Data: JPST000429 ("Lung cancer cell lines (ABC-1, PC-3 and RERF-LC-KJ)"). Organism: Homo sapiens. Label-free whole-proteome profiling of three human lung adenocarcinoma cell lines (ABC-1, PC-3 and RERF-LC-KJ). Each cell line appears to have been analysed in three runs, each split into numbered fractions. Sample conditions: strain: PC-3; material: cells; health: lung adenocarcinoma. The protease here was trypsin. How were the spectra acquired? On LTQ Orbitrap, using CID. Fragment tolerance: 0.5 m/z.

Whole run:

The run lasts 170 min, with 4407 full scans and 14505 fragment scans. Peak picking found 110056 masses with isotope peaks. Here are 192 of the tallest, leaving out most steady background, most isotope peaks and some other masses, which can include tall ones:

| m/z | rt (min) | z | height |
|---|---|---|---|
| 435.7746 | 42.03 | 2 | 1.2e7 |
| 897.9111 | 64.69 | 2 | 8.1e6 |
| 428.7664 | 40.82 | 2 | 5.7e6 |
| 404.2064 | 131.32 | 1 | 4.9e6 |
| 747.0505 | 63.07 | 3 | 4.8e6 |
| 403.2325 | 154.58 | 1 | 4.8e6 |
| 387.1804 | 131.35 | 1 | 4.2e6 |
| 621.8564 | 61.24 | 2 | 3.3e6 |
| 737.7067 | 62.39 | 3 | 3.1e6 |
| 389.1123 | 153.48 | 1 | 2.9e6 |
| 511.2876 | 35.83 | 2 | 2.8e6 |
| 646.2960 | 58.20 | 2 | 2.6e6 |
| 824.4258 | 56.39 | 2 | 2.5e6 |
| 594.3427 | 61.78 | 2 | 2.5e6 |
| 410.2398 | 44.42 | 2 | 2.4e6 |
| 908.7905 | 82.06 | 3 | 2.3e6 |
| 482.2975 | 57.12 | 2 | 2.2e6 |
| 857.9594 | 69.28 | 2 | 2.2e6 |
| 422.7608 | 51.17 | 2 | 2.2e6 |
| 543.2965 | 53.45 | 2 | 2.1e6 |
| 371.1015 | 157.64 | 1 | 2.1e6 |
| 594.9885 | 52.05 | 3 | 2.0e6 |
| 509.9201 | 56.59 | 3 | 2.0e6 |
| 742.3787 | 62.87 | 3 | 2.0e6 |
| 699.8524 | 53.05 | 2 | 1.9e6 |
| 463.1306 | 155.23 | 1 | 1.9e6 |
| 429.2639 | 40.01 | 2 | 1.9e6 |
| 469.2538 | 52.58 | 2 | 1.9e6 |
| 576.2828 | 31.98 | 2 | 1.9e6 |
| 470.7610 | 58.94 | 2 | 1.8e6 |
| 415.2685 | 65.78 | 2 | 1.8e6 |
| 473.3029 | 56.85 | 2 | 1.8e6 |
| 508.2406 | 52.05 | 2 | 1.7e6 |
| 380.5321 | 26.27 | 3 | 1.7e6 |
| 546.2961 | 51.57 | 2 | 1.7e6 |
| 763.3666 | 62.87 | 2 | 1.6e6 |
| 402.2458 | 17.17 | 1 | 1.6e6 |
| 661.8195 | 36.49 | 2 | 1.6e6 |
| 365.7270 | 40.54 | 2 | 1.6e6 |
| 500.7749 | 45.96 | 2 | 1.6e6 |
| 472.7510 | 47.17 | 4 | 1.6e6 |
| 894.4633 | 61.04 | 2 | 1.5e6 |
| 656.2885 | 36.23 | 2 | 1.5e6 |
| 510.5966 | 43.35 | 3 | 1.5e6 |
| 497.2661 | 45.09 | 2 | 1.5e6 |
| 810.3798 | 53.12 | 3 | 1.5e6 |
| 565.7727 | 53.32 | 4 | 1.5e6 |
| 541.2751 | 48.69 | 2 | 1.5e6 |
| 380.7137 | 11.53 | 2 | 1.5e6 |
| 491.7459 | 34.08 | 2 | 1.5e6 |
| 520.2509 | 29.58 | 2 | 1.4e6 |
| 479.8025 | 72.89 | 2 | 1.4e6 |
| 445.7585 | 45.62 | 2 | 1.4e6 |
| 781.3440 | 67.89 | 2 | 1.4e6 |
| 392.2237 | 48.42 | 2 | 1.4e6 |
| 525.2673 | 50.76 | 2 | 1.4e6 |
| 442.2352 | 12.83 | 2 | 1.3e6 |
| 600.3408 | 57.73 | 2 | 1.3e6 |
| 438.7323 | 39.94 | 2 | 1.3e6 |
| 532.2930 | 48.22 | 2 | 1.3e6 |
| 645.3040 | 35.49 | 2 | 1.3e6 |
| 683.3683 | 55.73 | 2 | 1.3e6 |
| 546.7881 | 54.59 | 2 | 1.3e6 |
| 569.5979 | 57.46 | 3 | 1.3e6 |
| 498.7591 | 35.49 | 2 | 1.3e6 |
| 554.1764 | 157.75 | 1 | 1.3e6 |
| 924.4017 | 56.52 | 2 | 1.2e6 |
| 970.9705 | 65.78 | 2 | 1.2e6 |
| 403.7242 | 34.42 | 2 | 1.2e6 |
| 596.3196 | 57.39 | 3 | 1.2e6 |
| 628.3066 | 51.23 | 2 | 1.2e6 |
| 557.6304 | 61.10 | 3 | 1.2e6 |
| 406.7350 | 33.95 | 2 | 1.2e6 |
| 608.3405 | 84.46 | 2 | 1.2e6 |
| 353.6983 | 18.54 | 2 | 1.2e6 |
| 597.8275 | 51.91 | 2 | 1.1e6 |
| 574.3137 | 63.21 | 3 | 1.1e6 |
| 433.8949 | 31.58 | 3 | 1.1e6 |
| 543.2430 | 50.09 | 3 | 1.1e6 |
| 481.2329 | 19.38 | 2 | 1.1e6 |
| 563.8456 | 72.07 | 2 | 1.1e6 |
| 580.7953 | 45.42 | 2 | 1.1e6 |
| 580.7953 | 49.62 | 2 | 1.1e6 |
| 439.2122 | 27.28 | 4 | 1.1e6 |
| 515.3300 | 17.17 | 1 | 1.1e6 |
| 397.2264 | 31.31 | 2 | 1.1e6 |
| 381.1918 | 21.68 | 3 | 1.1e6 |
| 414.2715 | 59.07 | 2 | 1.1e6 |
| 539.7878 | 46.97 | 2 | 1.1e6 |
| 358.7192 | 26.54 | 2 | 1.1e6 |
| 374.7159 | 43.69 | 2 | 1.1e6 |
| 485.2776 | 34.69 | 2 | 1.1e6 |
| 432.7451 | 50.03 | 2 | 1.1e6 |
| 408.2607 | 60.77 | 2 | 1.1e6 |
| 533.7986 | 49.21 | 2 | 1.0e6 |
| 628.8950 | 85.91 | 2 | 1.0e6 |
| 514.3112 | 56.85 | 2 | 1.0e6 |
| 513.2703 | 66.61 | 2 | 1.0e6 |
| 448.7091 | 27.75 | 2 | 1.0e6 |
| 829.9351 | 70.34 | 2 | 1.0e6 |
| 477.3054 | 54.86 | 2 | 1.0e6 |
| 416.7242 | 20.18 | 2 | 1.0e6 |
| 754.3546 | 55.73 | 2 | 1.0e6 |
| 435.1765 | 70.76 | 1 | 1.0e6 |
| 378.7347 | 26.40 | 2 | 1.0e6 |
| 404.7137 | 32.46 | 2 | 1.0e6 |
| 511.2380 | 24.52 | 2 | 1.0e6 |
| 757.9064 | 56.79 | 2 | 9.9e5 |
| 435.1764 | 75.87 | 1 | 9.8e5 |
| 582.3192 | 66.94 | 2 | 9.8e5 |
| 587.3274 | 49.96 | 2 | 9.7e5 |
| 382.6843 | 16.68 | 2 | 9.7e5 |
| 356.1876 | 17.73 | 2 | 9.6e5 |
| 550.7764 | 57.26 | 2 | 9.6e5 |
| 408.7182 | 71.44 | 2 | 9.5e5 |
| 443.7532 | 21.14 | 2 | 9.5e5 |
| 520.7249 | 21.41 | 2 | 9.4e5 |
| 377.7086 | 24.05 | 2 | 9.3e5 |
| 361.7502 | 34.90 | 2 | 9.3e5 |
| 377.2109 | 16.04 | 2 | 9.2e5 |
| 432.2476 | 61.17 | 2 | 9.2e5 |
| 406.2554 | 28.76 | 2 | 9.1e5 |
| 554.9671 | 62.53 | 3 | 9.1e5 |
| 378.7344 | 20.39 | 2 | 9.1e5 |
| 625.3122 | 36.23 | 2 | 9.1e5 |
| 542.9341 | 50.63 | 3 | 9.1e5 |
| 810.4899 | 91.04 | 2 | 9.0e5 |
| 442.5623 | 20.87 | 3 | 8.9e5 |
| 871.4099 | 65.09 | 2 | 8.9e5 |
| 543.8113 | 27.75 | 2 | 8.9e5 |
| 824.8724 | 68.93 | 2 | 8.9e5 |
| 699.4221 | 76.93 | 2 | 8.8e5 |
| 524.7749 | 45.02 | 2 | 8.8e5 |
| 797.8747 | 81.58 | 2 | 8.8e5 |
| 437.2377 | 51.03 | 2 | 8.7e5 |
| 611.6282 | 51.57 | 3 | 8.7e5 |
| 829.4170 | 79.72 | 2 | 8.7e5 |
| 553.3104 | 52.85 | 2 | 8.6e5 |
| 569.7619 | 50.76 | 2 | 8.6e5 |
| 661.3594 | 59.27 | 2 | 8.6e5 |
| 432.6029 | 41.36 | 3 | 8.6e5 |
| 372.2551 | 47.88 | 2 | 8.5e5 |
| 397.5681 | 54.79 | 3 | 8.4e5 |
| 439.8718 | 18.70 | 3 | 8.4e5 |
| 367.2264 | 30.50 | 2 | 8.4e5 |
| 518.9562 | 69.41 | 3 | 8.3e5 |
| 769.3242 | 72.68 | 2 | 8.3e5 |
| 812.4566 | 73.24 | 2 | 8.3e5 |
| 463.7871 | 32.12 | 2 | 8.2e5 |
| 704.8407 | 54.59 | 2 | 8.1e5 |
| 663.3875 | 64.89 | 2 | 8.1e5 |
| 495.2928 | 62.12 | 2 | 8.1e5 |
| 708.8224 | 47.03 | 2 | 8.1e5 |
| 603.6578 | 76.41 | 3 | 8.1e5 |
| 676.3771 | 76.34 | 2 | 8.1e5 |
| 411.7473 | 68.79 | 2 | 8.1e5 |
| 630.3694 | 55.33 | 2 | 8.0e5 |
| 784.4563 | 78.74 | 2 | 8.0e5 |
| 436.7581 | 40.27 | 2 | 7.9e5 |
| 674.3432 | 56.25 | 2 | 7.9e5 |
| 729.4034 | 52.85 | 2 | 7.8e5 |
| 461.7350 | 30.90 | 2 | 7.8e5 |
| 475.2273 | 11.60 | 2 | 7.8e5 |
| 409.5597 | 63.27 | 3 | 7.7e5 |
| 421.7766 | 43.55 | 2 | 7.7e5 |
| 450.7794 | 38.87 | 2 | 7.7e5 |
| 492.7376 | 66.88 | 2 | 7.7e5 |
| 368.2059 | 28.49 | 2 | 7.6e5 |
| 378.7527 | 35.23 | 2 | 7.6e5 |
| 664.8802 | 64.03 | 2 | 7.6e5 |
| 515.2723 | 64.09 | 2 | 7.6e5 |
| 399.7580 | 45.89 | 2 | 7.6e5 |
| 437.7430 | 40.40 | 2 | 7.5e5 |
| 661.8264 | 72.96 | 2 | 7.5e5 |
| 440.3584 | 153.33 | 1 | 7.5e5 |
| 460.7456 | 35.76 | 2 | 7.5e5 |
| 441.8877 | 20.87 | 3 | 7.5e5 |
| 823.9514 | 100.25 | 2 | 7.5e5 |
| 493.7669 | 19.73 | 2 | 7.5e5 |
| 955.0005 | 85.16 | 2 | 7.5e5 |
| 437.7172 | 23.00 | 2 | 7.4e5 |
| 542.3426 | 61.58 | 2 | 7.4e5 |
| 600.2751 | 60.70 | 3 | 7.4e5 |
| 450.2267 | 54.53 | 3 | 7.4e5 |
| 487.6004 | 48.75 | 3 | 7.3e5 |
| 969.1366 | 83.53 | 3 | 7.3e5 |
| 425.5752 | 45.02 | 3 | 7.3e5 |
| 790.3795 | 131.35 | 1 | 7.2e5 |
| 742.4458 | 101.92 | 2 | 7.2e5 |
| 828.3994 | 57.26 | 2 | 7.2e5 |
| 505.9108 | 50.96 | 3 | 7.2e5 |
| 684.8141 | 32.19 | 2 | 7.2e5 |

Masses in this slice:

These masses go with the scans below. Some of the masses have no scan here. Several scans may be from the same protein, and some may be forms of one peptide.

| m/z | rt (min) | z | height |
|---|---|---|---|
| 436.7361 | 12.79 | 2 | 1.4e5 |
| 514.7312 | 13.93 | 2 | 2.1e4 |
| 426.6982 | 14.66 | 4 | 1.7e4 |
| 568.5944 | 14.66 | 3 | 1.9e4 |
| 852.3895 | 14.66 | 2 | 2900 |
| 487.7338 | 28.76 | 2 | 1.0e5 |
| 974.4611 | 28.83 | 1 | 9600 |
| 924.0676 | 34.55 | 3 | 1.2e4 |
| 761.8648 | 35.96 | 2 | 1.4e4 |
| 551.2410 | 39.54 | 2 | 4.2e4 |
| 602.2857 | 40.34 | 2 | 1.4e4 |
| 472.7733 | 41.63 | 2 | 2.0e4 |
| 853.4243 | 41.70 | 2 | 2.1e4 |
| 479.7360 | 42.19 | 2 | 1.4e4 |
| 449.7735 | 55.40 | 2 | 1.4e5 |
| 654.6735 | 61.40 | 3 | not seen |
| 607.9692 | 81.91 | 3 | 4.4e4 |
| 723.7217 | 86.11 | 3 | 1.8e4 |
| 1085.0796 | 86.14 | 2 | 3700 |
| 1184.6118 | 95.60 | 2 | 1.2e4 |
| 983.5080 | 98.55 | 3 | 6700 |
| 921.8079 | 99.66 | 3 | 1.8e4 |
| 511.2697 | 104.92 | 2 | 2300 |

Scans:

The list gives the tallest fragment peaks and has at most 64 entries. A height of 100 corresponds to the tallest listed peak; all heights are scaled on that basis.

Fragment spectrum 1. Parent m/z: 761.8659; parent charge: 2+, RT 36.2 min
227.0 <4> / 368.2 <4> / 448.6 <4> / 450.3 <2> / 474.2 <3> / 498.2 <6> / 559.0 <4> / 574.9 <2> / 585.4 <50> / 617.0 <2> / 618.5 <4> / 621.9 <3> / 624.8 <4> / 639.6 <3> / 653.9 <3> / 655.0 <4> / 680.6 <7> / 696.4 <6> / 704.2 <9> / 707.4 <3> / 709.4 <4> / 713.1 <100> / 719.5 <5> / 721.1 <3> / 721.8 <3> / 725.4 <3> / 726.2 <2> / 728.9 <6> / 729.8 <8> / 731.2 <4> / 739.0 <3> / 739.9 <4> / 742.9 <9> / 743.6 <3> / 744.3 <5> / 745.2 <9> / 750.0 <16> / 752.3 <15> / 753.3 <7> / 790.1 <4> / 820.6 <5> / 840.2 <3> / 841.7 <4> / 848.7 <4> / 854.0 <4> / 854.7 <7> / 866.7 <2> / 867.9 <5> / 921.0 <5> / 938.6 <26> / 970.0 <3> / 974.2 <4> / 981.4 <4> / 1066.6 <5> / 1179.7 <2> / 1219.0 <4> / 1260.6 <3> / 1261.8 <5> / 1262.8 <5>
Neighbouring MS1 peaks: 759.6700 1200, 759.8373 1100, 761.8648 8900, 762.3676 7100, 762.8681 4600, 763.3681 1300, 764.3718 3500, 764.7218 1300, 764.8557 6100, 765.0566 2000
Putative IDs:
1) SGGDAGGGGGPGGRGPGPR	0.45
2) GGGGSGGGEPPKSPPER	0.15
3) something unlisted	0.40
Fragment assignments (best match): y6 639.6; y7 696.4; b11-H2O 752.3; a7 474.2

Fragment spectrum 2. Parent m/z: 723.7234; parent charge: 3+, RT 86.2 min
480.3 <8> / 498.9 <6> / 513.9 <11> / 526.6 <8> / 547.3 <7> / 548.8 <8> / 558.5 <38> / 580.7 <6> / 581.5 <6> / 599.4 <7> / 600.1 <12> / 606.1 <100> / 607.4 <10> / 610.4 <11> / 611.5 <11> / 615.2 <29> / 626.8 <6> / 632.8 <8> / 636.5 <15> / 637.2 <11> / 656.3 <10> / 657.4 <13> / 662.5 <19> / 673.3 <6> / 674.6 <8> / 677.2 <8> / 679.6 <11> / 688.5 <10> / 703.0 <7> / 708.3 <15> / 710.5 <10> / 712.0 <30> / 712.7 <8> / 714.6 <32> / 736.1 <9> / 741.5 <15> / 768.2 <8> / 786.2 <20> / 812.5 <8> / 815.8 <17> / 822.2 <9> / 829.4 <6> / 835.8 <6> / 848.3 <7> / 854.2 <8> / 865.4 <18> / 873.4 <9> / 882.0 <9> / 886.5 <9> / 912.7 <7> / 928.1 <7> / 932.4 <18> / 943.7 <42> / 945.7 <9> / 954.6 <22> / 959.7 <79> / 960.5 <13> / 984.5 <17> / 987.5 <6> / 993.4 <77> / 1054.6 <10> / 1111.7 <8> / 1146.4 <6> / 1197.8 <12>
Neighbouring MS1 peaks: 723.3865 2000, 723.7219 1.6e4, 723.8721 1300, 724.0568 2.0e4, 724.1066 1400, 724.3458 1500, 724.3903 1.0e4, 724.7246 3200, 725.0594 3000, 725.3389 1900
Putative IDs:
1) AIVDTVDNLLRPEALESWK	0.99
Fragment assignments: y5 662.5; y8 959.7; y9++ 558.5; y10++ 615.2; y13++ 786.2; y14++ 835.8; y16++ 943.7; y17++ 993.4; b6 599.4; b7 714.6; b10 1054.6; b11++ 606.1; y8 13C 960.5

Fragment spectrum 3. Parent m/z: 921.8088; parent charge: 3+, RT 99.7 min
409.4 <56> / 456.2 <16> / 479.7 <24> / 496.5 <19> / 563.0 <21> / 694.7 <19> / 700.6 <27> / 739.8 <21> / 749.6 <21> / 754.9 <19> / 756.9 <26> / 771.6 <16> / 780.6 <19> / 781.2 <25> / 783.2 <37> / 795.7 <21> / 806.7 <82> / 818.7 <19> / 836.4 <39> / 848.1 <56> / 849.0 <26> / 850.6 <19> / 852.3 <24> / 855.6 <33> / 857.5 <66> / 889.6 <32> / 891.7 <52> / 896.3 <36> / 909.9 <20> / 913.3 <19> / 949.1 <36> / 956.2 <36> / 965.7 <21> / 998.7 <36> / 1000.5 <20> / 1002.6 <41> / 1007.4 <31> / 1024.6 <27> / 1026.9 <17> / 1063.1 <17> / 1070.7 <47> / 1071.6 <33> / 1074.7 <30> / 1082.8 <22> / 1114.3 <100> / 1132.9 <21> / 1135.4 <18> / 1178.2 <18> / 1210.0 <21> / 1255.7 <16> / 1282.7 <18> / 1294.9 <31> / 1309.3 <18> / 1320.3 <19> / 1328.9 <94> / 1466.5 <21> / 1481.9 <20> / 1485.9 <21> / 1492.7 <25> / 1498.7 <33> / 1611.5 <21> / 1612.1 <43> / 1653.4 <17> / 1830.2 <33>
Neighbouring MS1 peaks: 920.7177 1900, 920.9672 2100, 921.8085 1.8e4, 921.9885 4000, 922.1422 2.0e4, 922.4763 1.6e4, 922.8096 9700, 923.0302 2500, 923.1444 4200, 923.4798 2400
Putative IDs:
1) VSM[Oxidation]PTENIVLEVAVLSTEGQIQDFK	0.60
2) something unlisted	0.40
Fragment assignments: y3 409.4; b12 1328.9; b13++ 700.6; b15 1612.1; b15++ 806.7; b21++ 1114.3; b22++ 1178.2; b24++ 1309.3; b10-H2O 1082.8; b17-H2O++ 891.7; b18-H2O++ 956.2

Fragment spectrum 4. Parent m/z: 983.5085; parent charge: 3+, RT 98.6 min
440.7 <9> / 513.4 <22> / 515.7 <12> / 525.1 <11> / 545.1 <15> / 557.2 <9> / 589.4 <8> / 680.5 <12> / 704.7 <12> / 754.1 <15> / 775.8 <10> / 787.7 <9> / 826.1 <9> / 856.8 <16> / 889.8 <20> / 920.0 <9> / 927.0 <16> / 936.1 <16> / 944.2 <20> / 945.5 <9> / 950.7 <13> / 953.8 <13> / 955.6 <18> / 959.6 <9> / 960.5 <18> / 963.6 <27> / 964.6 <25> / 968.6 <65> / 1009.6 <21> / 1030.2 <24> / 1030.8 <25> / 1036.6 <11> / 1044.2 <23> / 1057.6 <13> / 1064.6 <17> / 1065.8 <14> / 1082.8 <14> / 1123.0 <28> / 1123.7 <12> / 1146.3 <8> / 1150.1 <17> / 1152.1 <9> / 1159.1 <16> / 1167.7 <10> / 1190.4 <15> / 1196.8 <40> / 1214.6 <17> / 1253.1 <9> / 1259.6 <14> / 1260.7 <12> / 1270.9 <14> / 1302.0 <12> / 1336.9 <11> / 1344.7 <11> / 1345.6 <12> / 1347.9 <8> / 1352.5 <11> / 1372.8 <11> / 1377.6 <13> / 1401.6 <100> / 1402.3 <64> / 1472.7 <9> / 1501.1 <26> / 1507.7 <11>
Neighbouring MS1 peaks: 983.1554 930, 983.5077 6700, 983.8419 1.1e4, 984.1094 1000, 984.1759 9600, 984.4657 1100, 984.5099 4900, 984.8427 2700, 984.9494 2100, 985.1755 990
Putative IDs:
1) IM[Oxidation]LSFHEEQEVLPETFLANFPSLIK	0.90
Fragment assignments: y23++ 1344.7; b11++ 680.5; b12 1472.7; b17++ 1030.8; b19++ 1123.0; b20++ 1196.8; b24++ 1401.6

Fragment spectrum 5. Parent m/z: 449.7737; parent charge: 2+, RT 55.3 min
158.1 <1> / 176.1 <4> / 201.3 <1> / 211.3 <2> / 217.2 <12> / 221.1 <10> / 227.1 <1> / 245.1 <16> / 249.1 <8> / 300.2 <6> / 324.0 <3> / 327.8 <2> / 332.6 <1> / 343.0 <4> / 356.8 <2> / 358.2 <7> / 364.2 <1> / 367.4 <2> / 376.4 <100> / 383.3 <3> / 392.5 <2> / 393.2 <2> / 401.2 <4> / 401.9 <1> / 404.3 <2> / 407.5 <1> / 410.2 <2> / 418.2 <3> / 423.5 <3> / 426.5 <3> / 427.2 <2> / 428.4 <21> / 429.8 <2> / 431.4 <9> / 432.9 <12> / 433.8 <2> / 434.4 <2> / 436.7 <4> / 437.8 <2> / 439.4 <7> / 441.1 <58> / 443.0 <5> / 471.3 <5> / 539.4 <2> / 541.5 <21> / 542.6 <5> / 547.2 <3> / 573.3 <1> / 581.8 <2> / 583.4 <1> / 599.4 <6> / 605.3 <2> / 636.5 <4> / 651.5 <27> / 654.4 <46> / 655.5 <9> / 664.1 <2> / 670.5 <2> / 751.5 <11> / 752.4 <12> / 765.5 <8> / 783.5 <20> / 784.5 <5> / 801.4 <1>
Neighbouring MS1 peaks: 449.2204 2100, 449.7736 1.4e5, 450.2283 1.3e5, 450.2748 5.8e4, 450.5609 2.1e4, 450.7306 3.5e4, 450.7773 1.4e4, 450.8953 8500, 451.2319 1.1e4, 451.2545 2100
Putative IDs:
1) FPLLKPSP	0.99
Fragment assignments: y3 300.2; y4 428.4; y5 541.5; y6 654.4; y7 751.5; y7++ 376.4; b2 245.1; b3 358.2; b4 471.3; b5 599.4; b7 783.5; y6-H2O 636.5; b7-H2O 765.5; a2 217.2; p-H2O++ 441.1; y5 13C 542.6; y6 13C 655.5; b7 13C 784.5

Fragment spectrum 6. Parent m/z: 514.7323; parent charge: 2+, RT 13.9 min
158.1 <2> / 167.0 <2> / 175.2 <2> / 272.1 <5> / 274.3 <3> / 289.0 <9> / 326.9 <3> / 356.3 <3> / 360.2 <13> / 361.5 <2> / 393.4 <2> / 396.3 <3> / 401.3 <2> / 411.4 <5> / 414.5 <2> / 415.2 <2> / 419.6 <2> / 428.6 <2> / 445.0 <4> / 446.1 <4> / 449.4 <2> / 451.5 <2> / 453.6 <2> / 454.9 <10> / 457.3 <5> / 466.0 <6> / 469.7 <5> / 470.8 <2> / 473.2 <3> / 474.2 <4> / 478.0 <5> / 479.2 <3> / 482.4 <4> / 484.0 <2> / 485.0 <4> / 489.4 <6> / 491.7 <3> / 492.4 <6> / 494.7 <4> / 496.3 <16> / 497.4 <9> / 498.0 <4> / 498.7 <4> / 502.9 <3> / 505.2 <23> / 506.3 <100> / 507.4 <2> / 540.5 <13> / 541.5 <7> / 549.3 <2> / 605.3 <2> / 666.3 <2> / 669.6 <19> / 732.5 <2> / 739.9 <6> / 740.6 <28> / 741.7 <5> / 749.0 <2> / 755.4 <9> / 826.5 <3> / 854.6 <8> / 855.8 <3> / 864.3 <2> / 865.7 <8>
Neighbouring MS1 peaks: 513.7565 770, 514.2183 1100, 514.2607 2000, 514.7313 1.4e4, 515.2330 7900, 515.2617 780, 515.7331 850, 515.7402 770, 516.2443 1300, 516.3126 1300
Putative IDs:
1) C[+71.0371]NAEEHVR	0.90
Fragment assignments: y2 274.3; y3 411.4; y4 540.5; y5 669.6; y6 740.6; b2 289.0; b3 360.2; b4 489.4; b6 755.4; y3-H2O 393.4; b2-NH3 272.1; y6 13C 741.7

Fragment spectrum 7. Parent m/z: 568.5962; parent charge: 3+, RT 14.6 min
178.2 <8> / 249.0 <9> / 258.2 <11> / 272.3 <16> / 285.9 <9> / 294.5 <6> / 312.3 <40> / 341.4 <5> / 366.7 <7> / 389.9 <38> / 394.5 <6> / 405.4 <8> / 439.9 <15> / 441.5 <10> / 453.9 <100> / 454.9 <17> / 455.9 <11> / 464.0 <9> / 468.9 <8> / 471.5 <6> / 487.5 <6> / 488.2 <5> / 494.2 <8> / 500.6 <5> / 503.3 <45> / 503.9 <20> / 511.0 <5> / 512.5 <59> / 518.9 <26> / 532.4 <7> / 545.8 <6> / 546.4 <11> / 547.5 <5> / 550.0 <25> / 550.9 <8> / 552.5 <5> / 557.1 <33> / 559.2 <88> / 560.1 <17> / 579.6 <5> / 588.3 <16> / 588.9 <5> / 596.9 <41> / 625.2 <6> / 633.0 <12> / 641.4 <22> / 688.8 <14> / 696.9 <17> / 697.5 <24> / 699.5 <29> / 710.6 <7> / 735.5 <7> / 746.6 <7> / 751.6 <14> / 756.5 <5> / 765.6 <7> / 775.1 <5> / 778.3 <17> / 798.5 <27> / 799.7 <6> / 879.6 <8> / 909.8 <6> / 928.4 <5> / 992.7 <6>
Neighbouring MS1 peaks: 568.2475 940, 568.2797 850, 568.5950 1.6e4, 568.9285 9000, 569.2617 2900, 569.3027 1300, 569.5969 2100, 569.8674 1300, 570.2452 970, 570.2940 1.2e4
Putative IDs:
1) REPEEHQVEEEHR	0.99
Fragment assignments: y2 312.3; y4++ 285.9; y5 699.5; y6 798.5; y7++ 464.0; y8++ 532.4; y9++ 596.9; b4 512.5; b5 641.4; b6 778.3; b6++ 389.9; b7++ 453.9; b8++ 503.3; b11++ 696.9; y4-H2O 552.5; a2 258.2; y3 or y10+++ 441.5

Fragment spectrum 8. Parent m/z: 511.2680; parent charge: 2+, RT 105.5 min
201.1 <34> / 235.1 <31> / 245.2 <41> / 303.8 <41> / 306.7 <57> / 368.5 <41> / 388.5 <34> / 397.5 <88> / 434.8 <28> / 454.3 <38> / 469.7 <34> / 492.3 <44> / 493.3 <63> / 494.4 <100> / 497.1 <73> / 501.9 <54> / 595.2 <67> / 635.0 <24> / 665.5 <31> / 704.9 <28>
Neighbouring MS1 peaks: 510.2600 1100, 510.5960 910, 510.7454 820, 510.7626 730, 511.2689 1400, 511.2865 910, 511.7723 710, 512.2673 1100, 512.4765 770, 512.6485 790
Putative IDs: no confident match

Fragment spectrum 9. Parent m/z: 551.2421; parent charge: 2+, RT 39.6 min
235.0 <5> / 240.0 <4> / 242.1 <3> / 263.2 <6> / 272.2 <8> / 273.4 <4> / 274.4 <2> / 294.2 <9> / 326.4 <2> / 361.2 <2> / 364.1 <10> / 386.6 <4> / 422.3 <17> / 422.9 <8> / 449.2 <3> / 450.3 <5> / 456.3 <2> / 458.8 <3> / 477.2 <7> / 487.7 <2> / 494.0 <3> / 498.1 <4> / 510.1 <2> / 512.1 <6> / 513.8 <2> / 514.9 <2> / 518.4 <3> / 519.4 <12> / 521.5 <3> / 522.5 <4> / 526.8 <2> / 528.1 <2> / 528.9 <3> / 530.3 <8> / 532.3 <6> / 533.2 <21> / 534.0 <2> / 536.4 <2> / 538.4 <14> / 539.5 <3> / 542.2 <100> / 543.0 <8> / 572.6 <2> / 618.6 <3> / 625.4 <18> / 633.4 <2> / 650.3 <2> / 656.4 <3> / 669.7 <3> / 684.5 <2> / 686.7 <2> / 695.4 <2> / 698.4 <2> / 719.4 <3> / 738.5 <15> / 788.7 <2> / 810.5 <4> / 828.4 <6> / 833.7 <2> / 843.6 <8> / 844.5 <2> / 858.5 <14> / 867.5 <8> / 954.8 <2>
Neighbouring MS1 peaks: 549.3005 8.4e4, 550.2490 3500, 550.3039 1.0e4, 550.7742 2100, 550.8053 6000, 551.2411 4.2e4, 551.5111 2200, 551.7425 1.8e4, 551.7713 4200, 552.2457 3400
Putative IDs:
1) M[Oxidation]SEISDEFK	0.99
Fragment assignments: y2 294.2; y4 538.4; y5 625.4; y6 738.5; y7 867.5; b2 235.0; b3 364.1; b4 477.2; a4 449.2; p-H2O++ 542.2; y4 13C 539.5

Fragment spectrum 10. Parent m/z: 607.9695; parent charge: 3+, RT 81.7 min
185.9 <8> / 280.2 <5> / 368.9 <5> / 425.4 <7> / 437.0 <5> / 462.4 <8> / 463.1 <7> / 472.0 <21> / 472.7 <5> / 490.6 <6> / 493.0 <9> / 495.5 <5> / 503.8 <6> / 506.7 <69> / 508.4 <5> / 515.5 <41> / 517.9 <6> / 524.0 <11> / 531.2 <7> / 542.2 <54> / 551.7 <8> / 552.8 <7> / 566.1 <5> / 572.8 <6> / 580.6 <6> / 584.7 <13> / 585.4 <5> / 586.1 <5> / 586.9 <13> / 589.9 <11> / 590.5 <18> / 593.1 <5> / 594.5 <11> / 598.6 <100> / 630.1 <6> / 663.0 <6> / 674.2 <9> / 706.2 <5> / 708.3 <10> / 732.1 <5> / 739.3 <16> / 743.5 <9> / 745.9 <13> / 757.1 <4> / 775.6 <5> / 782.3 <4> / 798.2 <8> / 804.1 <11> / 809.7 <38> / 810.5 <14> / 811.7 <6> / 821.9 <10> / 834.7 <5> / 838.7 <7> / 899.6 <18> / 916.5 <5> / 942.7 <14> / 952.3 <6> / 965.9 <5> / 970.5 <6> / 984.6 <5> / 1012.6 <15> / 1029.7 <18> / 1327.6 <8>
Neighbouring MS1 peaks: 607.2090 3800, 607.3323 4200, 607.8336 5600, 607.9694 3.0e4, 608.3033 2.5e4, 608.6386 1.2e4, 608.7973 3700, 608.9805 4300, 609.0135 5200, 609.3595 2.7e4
Putative IDs:
1) FIC[+71.0371]AHPASMSVTPVYK	0.40
2) something unlisted	0.60
Fragment assignments: y8++ 463.1; y10++ 542.2; b9 1029.7; b9++ 515.5; b14++ 757.1; y4 or y9++ 506.7; y11++ or y5-NH3 590.5

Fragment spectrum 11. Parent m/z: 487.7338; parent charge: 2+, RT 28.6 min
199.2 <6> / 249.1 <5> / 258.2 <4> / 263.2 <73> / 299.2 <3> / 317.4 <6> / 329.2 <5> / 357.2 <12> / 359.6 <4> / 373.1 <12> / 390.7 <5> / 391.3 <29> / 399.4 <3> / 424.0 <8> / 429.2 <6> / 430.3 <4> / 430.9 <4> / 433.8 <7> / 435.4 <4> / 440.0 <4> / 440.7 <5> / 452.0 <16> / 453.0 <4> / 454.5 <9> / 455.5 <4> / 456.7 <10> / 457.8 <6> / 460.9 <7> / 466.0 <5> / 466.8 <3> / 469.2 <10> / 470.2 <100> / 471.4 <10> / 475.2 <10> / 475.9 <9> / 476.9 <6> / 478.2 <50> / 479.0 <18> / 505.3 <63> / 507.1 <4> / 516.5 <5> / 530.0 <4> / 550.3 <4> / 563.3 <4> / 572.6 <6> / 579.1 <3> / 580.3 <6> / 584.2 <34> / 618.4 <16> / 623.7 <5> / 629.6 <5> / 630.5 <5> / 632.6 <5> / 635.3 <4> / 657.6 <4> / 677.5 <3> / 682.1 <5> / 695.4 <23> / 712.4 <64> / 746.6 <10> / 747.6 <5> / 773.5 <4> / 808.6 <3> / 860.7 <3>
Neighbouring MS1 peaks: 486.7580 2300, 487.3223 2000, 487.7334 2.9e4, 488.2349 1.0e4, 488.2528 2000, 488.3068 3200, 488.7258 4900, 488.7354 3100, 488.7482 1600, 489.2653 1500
Putative IDs:
1) AGEVINQPM[Oxidation]	0.99
Fragment assignments: y2 263.2; y3 391.3; y4 505.3; y5 618.4; b3 258.2; b4 357.2; b5 470.2; b6 584.2; b7 712.4; y3-H2O 373.1; b7-NH3 695.4

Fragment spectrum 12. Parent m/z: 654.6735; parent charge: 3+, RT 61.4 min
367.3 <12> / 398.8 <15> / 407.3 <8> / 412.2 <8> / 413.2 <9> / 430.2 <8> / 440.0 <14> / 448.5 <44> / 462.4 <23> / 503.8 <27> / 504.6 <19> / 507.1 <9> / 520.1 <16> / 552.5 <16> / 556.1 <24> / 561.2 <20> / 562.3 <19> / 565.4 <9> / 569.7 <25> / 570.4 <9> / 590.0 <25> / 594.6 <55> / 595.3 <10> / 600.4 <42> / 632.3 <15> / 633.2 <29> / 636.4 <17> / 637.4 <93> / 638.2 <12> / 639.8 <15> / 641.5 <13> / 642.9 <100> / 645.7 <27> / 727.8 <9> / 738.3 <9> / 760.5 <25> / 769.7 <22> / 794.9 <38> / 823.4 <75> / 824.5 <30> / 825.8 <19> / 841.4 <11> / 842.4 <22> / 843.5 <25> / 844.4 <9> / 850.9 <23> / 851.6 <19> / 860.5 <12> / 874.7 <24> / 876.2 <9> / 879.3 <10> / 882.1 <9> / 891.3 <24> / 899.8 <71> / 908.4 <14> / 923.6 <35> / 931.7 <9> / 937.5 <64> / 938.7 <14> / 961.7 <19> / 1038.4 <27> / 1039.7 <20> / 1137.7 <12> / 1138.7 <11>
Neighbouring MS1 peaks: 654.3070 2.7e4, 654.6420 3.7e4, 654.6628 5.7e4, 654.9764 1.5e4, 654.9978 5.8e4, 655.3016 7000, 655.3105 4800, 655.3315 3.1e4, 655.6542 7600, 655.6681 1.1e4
Putative IDs:
1) IFITMMSKSVRM[Oxidation]M[Oxidation]LNK	0.70
2) IFITM[Oxidation]M[Oxidation]SKSVRMMLNK	0.10
3) something unlisted	0.20
Fragment assignments (best match): y7 923.6; b9 1039.7; b15++ 908.4; b15-H2O++ 899.8; y9++ or b10++ 569.7; y13++ or b13++ 794.9; y14++ or b14++ 851.6

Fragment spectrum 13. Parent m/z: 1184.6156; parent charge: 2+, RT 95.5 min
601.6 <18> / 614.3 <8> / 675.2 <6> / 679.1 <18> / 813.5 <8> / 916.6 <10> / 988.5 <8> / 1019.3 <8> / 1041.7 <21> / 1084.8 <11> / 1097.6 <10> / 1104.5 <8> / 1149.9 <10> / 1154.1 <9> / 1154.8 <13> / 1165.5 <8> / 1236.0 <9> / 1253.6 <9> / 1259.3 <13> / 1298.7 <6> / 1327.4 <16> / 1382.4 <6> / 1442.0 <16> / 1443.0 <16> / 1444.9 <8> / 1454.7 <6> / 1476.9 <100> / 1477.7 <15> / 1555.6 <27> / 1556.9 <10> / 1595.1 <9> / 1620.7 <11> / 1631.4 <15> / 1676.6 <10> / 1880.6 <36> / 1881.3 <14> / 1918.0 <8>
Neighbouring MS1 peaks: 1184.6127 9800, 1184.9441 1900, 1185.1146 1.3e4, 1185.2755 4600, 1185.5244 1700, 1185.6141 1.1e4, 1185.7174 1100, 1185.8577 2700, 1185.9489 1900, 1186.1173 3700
Putative IDs:
1) M[Oxidation]VEEIGVELVVLDLPDLPEDK	0.90
Fragment assignments: y5 601.6; y7 813.5; y9 1041.7; y10 1154.8; y11 1253.6; y14 1595.1; b6 675.2; b17 1881.3; b10-H2O 1097.6; y18-H2O++ or a9 988.5

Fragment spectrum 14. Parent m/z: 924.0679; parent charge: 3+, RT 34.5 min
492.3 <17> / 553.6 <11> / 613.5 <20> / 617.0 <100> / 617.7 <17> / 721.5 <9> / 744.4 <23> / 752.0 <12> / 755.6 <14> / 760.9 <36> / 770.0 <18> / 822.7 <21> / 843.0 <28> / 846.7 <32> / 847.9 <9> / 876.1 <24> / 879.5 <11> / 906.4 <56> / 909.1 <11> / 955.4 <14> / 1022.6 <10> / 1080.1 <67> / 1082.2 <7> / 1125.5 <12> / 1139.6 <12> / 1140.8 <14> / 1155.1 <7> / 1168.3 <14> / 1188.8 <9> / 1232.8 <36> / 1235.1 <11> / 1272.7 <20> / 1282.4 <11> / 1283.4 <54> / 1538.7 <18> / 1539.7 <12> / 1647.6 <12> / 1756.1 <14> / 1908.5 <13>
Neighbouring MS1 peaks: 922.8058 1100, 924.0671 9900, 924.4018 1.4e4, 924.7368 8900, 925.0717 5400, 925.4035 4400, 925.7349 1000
Putative IDs: no reliable match

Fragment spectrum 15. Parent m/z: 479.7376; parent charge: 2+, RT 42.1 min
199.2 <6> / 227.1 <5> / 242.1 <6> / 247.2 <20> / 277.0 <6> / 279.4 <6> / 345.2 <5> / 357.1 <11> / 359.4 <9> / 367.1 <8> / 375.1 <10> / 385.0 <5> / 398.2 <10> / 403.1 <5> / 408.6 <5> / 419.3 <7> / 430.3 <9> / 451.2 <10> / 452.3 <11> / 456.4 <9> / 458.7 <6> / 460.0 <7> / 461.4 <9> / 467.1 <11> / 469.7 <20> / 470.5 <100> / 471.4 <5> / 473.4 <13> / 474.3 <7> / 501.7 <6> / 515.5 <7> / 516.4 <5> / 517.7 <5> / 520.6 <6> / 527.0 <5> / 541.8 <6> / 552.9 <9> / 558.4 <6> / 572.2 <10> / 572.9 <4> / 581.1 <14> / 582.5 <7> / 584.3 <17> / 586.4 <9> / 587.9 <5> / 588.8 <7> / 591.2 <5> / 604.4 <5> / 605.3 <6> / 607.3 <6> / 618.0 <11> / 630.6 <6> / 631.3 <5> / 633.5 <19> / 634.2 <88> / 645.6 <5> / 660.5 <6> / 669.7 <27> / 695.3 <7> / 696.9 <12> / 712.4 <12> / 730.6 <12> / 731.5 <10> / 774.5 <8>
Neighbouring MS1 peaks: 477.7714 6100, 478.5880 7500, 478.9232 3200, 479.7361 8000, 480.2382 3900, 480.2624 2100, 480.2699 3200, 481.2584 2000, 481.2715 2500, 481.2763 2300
Putative IDs:
1) GMGEKPPSGV	0.98
Fragment assignments: y5 456.4; y6 584.3; y9++ 451.2; b4 375.1; y7-H2O 695.3; b4-H2O or y7++ 357.1; p-H2O++ 470.5

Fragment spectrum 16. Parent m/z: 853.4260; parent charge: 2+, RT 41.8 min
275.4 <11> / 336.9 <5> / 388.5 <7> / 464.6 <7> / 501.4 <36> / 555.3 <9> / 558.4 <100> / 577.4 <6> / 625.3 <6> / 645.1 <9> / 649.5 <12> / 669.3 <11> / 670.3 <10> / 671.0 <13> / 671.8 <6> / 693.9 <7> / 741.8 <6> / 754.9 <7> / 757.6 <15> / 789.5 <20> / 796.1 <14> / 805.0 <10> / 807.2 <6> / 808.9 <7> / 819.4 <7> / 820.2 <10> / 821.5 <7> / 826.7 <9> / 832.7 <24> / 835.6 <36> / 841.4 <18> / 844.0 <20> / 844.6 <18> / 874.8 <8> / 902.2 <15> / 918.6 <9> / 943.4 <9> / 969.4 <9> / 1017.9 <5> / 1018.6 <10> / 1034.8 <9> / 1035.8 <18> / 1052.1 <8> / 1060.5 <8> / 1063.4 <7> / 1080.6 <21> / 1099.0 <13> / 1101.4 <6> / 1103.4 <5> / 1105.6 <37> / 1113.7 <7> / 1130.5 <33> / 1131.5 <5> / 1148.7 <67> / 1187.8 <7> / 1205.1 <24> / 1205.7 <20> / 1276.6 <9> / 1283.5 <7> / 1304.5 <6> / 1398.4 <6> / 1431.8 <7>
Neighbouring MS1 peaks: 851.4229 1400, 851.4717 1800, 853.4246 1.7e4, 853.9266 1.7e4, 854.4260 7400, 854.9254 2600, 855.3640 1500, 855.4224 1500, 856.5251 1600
Putative IDs:
1) NSATQVSTM[Oxidation]VLGPEQK	0.99
Fragment assignments: y2 275.4; y4 501.4; y5 558.4; y10 1105.6; b8 789.5; b10 1035.8; b11 1148.7; b12 1205.7; b14 1431.8; b9-H2O 918.6; b11-H2O 1130.5; y9 or b10-NH3 1018.6; p-H2O++ 844.6; b11-H2O 13C 1131.5

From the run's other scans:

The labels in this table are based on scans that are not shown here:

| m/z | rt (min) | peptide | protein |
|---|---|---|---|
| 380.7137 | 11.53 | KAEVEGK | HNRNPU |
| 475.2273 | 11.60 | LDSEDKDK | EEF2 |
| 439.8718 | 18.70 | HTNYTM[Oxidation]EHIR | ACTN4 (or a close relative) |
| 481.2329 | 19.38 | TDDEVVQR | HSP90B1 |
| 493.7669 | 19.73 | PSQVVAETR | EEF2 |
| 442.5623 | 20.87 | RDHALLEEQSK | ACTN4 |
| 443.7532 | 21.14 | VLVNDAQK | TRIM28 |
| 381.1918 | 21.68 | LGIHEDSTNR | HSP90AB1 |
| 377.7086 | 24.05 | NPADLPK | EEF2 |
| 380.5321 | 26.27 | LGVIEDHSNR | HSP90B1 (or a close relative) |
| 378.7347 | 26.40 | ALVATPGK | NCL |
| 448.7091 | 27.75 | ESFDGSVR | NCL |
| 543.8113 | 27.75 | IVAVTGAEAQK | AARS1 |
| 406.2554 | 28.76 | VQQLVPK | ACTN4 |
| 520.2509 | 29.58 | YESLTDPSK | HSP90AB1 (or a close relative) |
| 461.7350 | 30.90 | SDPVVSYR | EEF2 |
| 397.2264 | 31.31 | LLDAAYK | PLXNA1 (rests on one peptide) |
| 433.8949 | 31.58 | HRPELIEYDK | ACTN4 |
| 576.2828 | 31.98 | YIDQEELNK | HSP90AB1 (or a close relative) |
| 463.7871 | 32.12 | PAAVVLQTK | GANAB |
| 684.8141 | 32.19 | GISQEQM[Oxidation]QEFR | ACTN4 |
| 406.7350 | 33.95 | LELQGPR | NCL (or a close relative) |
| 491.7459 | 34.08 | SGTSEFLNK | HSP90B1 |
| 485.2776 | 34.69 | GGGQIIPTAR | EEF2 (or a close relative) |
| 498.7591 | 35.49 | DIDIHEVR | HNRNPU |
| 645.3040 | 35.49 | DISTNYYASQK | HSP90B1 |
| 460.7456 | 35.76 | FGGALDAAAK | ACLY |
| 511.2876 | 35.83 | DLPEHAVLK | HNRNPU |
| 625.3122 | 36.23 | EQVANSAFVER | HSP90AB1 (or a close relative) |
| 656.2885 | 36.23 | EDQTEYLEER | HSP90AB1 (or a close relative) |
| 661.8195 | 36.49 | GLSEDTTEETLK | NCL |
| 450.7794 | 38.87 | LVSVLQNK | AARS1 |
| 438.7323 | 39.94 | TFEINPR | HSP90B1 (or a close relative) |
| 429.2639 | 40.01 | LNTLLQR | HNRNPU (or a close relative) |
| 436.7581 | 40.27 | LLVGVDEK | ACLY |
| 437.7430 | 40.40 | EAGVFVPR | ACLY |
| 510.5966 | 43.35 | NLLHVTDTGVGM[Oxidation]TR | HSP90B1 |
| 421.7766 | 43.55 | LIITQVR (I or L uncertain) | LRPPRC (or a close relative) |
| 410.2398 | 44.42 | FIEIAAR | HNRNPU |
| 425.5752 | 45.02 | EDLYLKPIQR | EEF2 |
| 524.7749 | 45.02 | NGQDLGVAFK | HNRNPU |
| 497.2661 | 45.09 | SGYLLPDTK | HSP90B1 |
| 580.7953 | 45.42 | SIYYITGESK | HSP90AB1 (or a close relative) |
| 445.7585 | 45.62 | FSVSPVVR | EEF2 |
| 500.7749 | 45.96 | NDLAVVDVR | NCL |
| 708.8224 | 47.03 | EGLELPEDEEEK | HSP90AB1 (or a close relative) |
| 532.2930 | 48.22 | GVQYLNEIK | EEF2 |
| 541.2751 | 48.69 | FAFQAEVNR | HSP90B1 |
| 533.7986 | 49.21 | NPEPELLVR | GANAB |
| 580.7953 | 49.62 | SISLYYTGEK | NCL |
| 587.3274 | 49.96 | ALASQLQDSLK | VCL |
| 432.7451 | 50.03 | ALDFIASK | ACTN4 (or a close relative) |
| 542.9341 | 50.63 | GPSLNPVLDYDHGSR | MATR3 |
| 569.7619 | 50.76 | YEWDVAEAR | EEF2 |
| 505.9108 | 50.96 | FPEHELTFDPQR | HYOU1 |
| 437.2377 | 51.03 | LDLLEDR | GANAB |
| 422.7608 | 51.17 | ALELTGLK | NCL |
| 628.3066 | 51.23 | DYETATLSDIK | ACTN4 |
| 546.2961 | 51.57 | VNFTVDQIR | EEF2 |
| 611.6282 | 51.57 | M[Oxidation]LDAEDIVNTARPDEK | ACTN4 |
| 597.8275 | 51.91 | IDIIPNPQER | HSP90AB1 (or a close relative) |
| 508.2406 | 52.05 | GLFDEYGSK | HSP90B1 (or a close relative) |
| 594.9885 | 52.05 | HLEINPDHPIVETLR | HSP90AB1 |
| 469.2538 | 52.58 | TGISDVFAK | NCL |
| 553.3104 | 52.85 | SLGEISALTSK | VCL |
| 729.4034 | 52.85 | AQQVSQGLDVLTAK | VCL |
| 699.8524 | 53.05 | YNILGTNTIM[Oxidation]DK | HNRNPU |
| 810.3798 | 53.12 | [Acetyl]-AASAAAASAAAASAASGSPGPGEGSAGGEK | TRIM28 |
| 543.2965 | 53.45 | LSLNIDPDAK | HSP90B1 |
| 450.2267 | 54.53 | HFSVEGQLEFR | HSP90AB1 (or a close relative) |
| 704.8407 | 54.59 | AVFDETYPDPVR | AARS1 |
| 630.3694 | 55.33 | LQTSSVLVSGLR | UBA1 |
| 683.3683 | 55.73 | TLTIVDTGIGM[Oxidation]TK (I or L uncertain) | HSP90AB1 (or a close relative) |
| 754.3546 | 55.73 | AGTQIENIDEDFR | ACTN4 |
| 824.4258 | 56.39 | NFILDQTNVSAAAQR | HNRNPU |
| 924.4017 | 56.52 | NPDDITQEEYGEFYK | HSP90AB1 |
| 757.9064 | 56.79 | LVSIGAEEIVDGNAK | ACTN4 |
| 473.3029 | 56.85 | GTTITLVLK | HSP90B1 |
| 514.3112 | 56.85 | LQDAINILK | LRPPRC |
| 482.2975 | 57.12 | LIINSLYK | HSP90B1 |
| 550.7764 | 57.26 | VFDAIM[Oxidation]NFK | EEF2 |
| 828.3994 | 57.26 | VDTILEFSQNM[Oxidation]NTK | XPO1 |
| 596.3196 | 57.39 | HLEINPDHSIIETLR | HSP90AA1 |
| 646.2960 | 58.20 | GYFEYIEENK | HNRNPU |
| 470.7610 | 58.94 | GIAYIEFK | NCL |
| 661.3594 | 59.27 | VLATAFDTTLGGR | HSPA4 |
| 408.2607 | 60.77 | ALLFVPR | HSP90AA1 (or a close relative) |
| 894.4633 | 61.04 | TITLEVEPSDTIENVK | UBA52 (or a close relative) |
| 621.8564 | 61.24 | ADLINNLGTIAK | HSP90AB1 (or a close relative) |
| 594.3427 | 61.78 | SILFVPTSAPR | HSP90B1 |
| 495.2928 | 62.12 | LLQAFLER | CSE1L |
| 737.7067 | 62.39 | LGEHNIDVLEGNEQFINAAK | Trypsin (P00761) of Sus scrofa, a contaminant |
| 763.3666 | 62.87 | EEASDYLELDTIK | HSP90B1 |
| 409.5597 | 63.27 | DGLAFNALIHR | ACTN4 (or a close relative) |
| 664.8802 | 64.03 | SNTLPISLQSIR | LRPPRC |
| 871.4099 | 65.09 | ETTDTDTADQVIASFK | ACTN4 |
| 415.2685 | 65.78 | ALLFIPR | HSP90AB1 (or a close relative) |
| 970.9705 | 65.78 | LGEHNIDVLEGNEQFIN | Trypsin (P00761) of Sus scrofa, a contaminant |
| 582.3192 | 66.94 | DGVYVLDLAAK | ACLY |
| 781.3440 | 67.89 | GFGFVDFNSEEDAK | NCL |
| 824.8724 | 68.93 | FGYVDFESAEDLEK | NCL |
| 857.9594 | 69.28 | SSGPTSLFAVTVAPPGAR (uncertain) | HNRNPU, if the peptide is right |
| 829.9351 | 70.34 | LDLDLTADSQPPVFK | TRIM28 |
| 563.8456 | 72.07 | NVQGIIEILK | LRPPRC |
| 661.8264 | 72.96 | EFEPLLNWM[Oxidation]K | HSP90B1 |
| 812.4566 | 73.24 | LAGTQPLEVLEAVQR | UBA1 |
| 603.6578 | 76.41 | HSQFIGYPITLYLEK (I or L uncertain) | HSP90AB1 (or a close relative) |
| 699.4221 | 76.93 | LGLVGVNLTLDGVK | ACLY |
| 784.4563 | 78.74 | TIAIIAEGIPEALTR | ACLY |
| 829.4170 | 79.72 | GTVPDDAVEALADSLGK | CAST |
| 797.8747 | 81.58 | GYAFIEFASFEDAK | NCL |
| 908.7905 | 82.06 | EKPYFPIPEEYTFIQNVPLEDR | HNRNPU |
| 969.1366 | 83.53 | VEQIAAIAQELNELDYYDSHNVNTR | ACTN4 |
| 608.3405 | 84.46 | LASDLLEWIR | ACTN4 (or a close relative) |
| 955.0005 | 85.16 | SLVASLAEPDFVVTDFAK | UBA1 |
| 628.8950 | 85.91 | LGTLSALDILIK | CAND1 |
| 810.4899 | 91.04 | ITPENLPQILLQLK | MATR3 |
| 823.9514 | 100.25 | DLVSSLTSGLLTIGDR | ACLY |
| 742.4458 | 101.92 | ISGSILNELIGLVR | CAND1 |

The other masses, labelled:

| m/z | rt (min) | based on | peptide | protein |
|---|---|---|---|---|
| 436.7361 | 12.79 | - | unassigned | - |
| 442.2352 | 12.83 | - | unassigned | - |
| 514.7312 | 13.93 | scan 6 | C[+71.0371]NAEEHVR | LAMP1 |
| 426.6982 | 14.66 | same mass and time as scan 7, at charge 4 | REPEEHQVEEEHR | GOLIM4 |
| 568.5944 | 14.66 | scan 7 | REPEEHQVEEEHR | GOLIM4 |
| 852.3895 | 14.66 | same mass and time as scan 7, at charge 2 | REPEEHQVEEEHR | GOLIM4 |
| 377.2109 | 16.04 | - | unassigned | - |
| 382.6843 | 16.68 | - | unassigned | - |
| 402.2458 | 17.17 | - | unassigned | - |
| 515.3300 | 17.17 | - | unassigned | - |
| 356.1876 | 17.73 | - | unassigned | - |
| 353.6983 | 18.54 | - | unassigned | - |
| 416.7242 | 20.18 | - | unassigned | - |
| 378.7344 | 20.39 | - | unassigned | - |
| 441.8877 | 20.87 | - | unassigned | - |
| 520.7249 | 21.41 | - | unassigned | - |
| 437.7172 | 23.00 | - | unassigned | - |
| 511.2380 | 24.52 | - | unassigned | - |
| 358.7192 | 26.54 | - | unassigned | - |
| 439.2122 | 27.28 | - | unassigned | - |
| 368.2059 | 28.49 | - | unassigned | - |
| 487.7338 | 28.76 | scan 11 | AGEVINQPM[Oxidation] | VCL |
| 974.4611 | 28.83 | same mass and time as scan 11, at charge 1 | AGEVINQPM[Oxidation] | VCL |
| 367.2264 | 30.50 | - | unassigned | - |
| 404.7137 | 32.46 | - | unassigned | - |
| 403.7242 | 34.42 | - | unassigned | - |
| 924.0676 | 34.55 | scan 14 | unassigned | - |
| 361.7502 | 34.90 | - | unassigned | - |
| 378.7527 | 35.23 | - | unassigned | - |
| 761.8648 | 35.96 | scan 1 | SGGDAGGGGGPGGRGPGPR (only a guess) | - |
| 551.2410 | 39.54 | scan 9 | M[Oxidation]SEISDEFK | COPG1 |
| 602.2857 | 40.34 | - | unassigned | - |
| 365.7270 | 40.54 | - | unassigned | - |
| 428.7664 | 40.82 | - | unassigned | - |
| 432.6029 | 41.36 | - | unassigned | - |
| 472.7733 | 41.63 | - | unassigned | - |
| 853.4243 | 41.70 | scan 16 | NSATQVSTM[Oxidation]VLGPEQK | SLC11A2 |
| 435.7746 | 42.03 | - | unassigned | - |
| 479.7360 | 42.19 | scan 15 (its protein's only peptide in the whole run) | GMGEKPPSGV | CAMK2N2 (rests on one peptide) |
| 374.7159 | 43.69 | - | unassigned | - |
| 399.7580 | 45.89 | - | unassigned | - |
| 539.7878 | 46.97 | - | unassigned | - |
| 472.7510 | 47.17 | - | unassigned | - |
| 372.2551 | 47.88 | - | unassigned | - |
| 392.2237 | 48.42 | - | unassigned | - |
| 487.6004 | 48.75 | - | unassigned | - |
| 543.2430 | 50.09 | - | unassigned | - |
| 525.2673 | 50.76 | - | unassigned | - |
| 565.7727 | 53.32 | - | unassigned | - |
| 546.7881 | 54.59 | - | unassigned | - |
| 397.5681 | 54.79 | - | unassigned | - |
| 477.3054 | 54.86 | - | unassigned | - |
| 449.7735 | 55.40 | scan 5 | FPLLKPSP | IARS2 |
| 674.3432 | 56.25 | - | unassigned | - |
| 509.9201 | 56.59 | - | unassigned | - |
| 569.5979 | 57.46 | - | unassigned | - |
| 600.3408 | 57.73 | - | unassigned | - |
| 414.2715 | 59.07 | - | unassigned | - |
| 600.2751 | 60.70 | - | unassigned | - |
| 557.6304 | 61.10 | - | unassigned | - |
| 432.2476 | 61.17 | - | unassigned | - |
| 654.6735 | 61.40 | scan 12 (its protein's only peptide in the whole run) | IFITMMSKSVRM[Oxidation]M[Oxidation]LNK (uncertain) | CYP4Z2P, if the peptide is right (rests on one peptide) |
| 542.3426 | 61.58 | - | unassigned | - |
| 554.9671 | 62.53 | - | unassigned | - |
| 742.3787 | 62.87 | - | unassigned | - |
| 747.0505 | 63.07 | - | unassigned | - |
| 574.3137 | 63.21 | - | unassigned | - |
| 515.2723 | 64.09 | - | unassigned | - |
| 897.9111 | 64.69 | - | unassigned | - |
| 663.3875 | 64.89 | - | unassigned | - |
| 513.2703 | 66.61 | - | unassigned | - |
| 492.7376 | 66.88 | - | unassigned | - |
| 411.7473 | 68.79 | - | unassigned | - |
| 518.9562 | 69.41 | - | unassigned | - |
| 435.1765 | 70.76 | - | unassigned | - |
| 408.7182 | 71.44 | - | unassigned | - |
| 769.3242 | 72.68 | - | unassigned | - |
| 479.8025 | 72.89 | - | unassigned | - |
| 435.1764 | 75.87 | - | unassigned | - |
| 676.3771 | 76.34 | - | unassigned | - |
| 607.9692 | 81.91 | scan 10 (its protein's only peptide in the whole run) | FIC[+71.0371]AHPASMSVTPVYK (only a guess) | NUP210L, if the peptide is right (rests on one peptide) |
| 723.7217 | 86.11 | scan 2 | AIVDTVDNLLRPEALESWK | ADGRL2 |
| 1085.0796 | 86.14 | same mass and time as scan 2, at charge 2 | AIVDTVDNLLRPEALESWK | ADGRL2 |
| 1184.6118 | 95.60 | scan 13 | M[Oxidation]VEEIGVELVVLDLPDLPEDK | HYOU1 |
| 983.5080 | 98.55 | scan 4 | IM[Oxidation]LSFHEEQEVLPETFLANFPSLIK | OGA |
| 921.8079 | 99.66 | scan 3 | VSM[Oxidation]PTENIVLEVAVLSTEGQIQDFK (uncertain) | ADGRL2, if the peptide is right |
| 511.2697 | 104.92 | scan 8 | unassigned | - |
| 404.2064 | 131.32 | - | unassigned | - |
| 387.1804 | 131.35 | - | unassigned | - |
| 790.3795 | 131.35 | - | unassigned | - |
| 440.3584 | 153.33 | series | probably an ethoxylated polymer, one of a series 44.026 Da apart in neutral mass | - |
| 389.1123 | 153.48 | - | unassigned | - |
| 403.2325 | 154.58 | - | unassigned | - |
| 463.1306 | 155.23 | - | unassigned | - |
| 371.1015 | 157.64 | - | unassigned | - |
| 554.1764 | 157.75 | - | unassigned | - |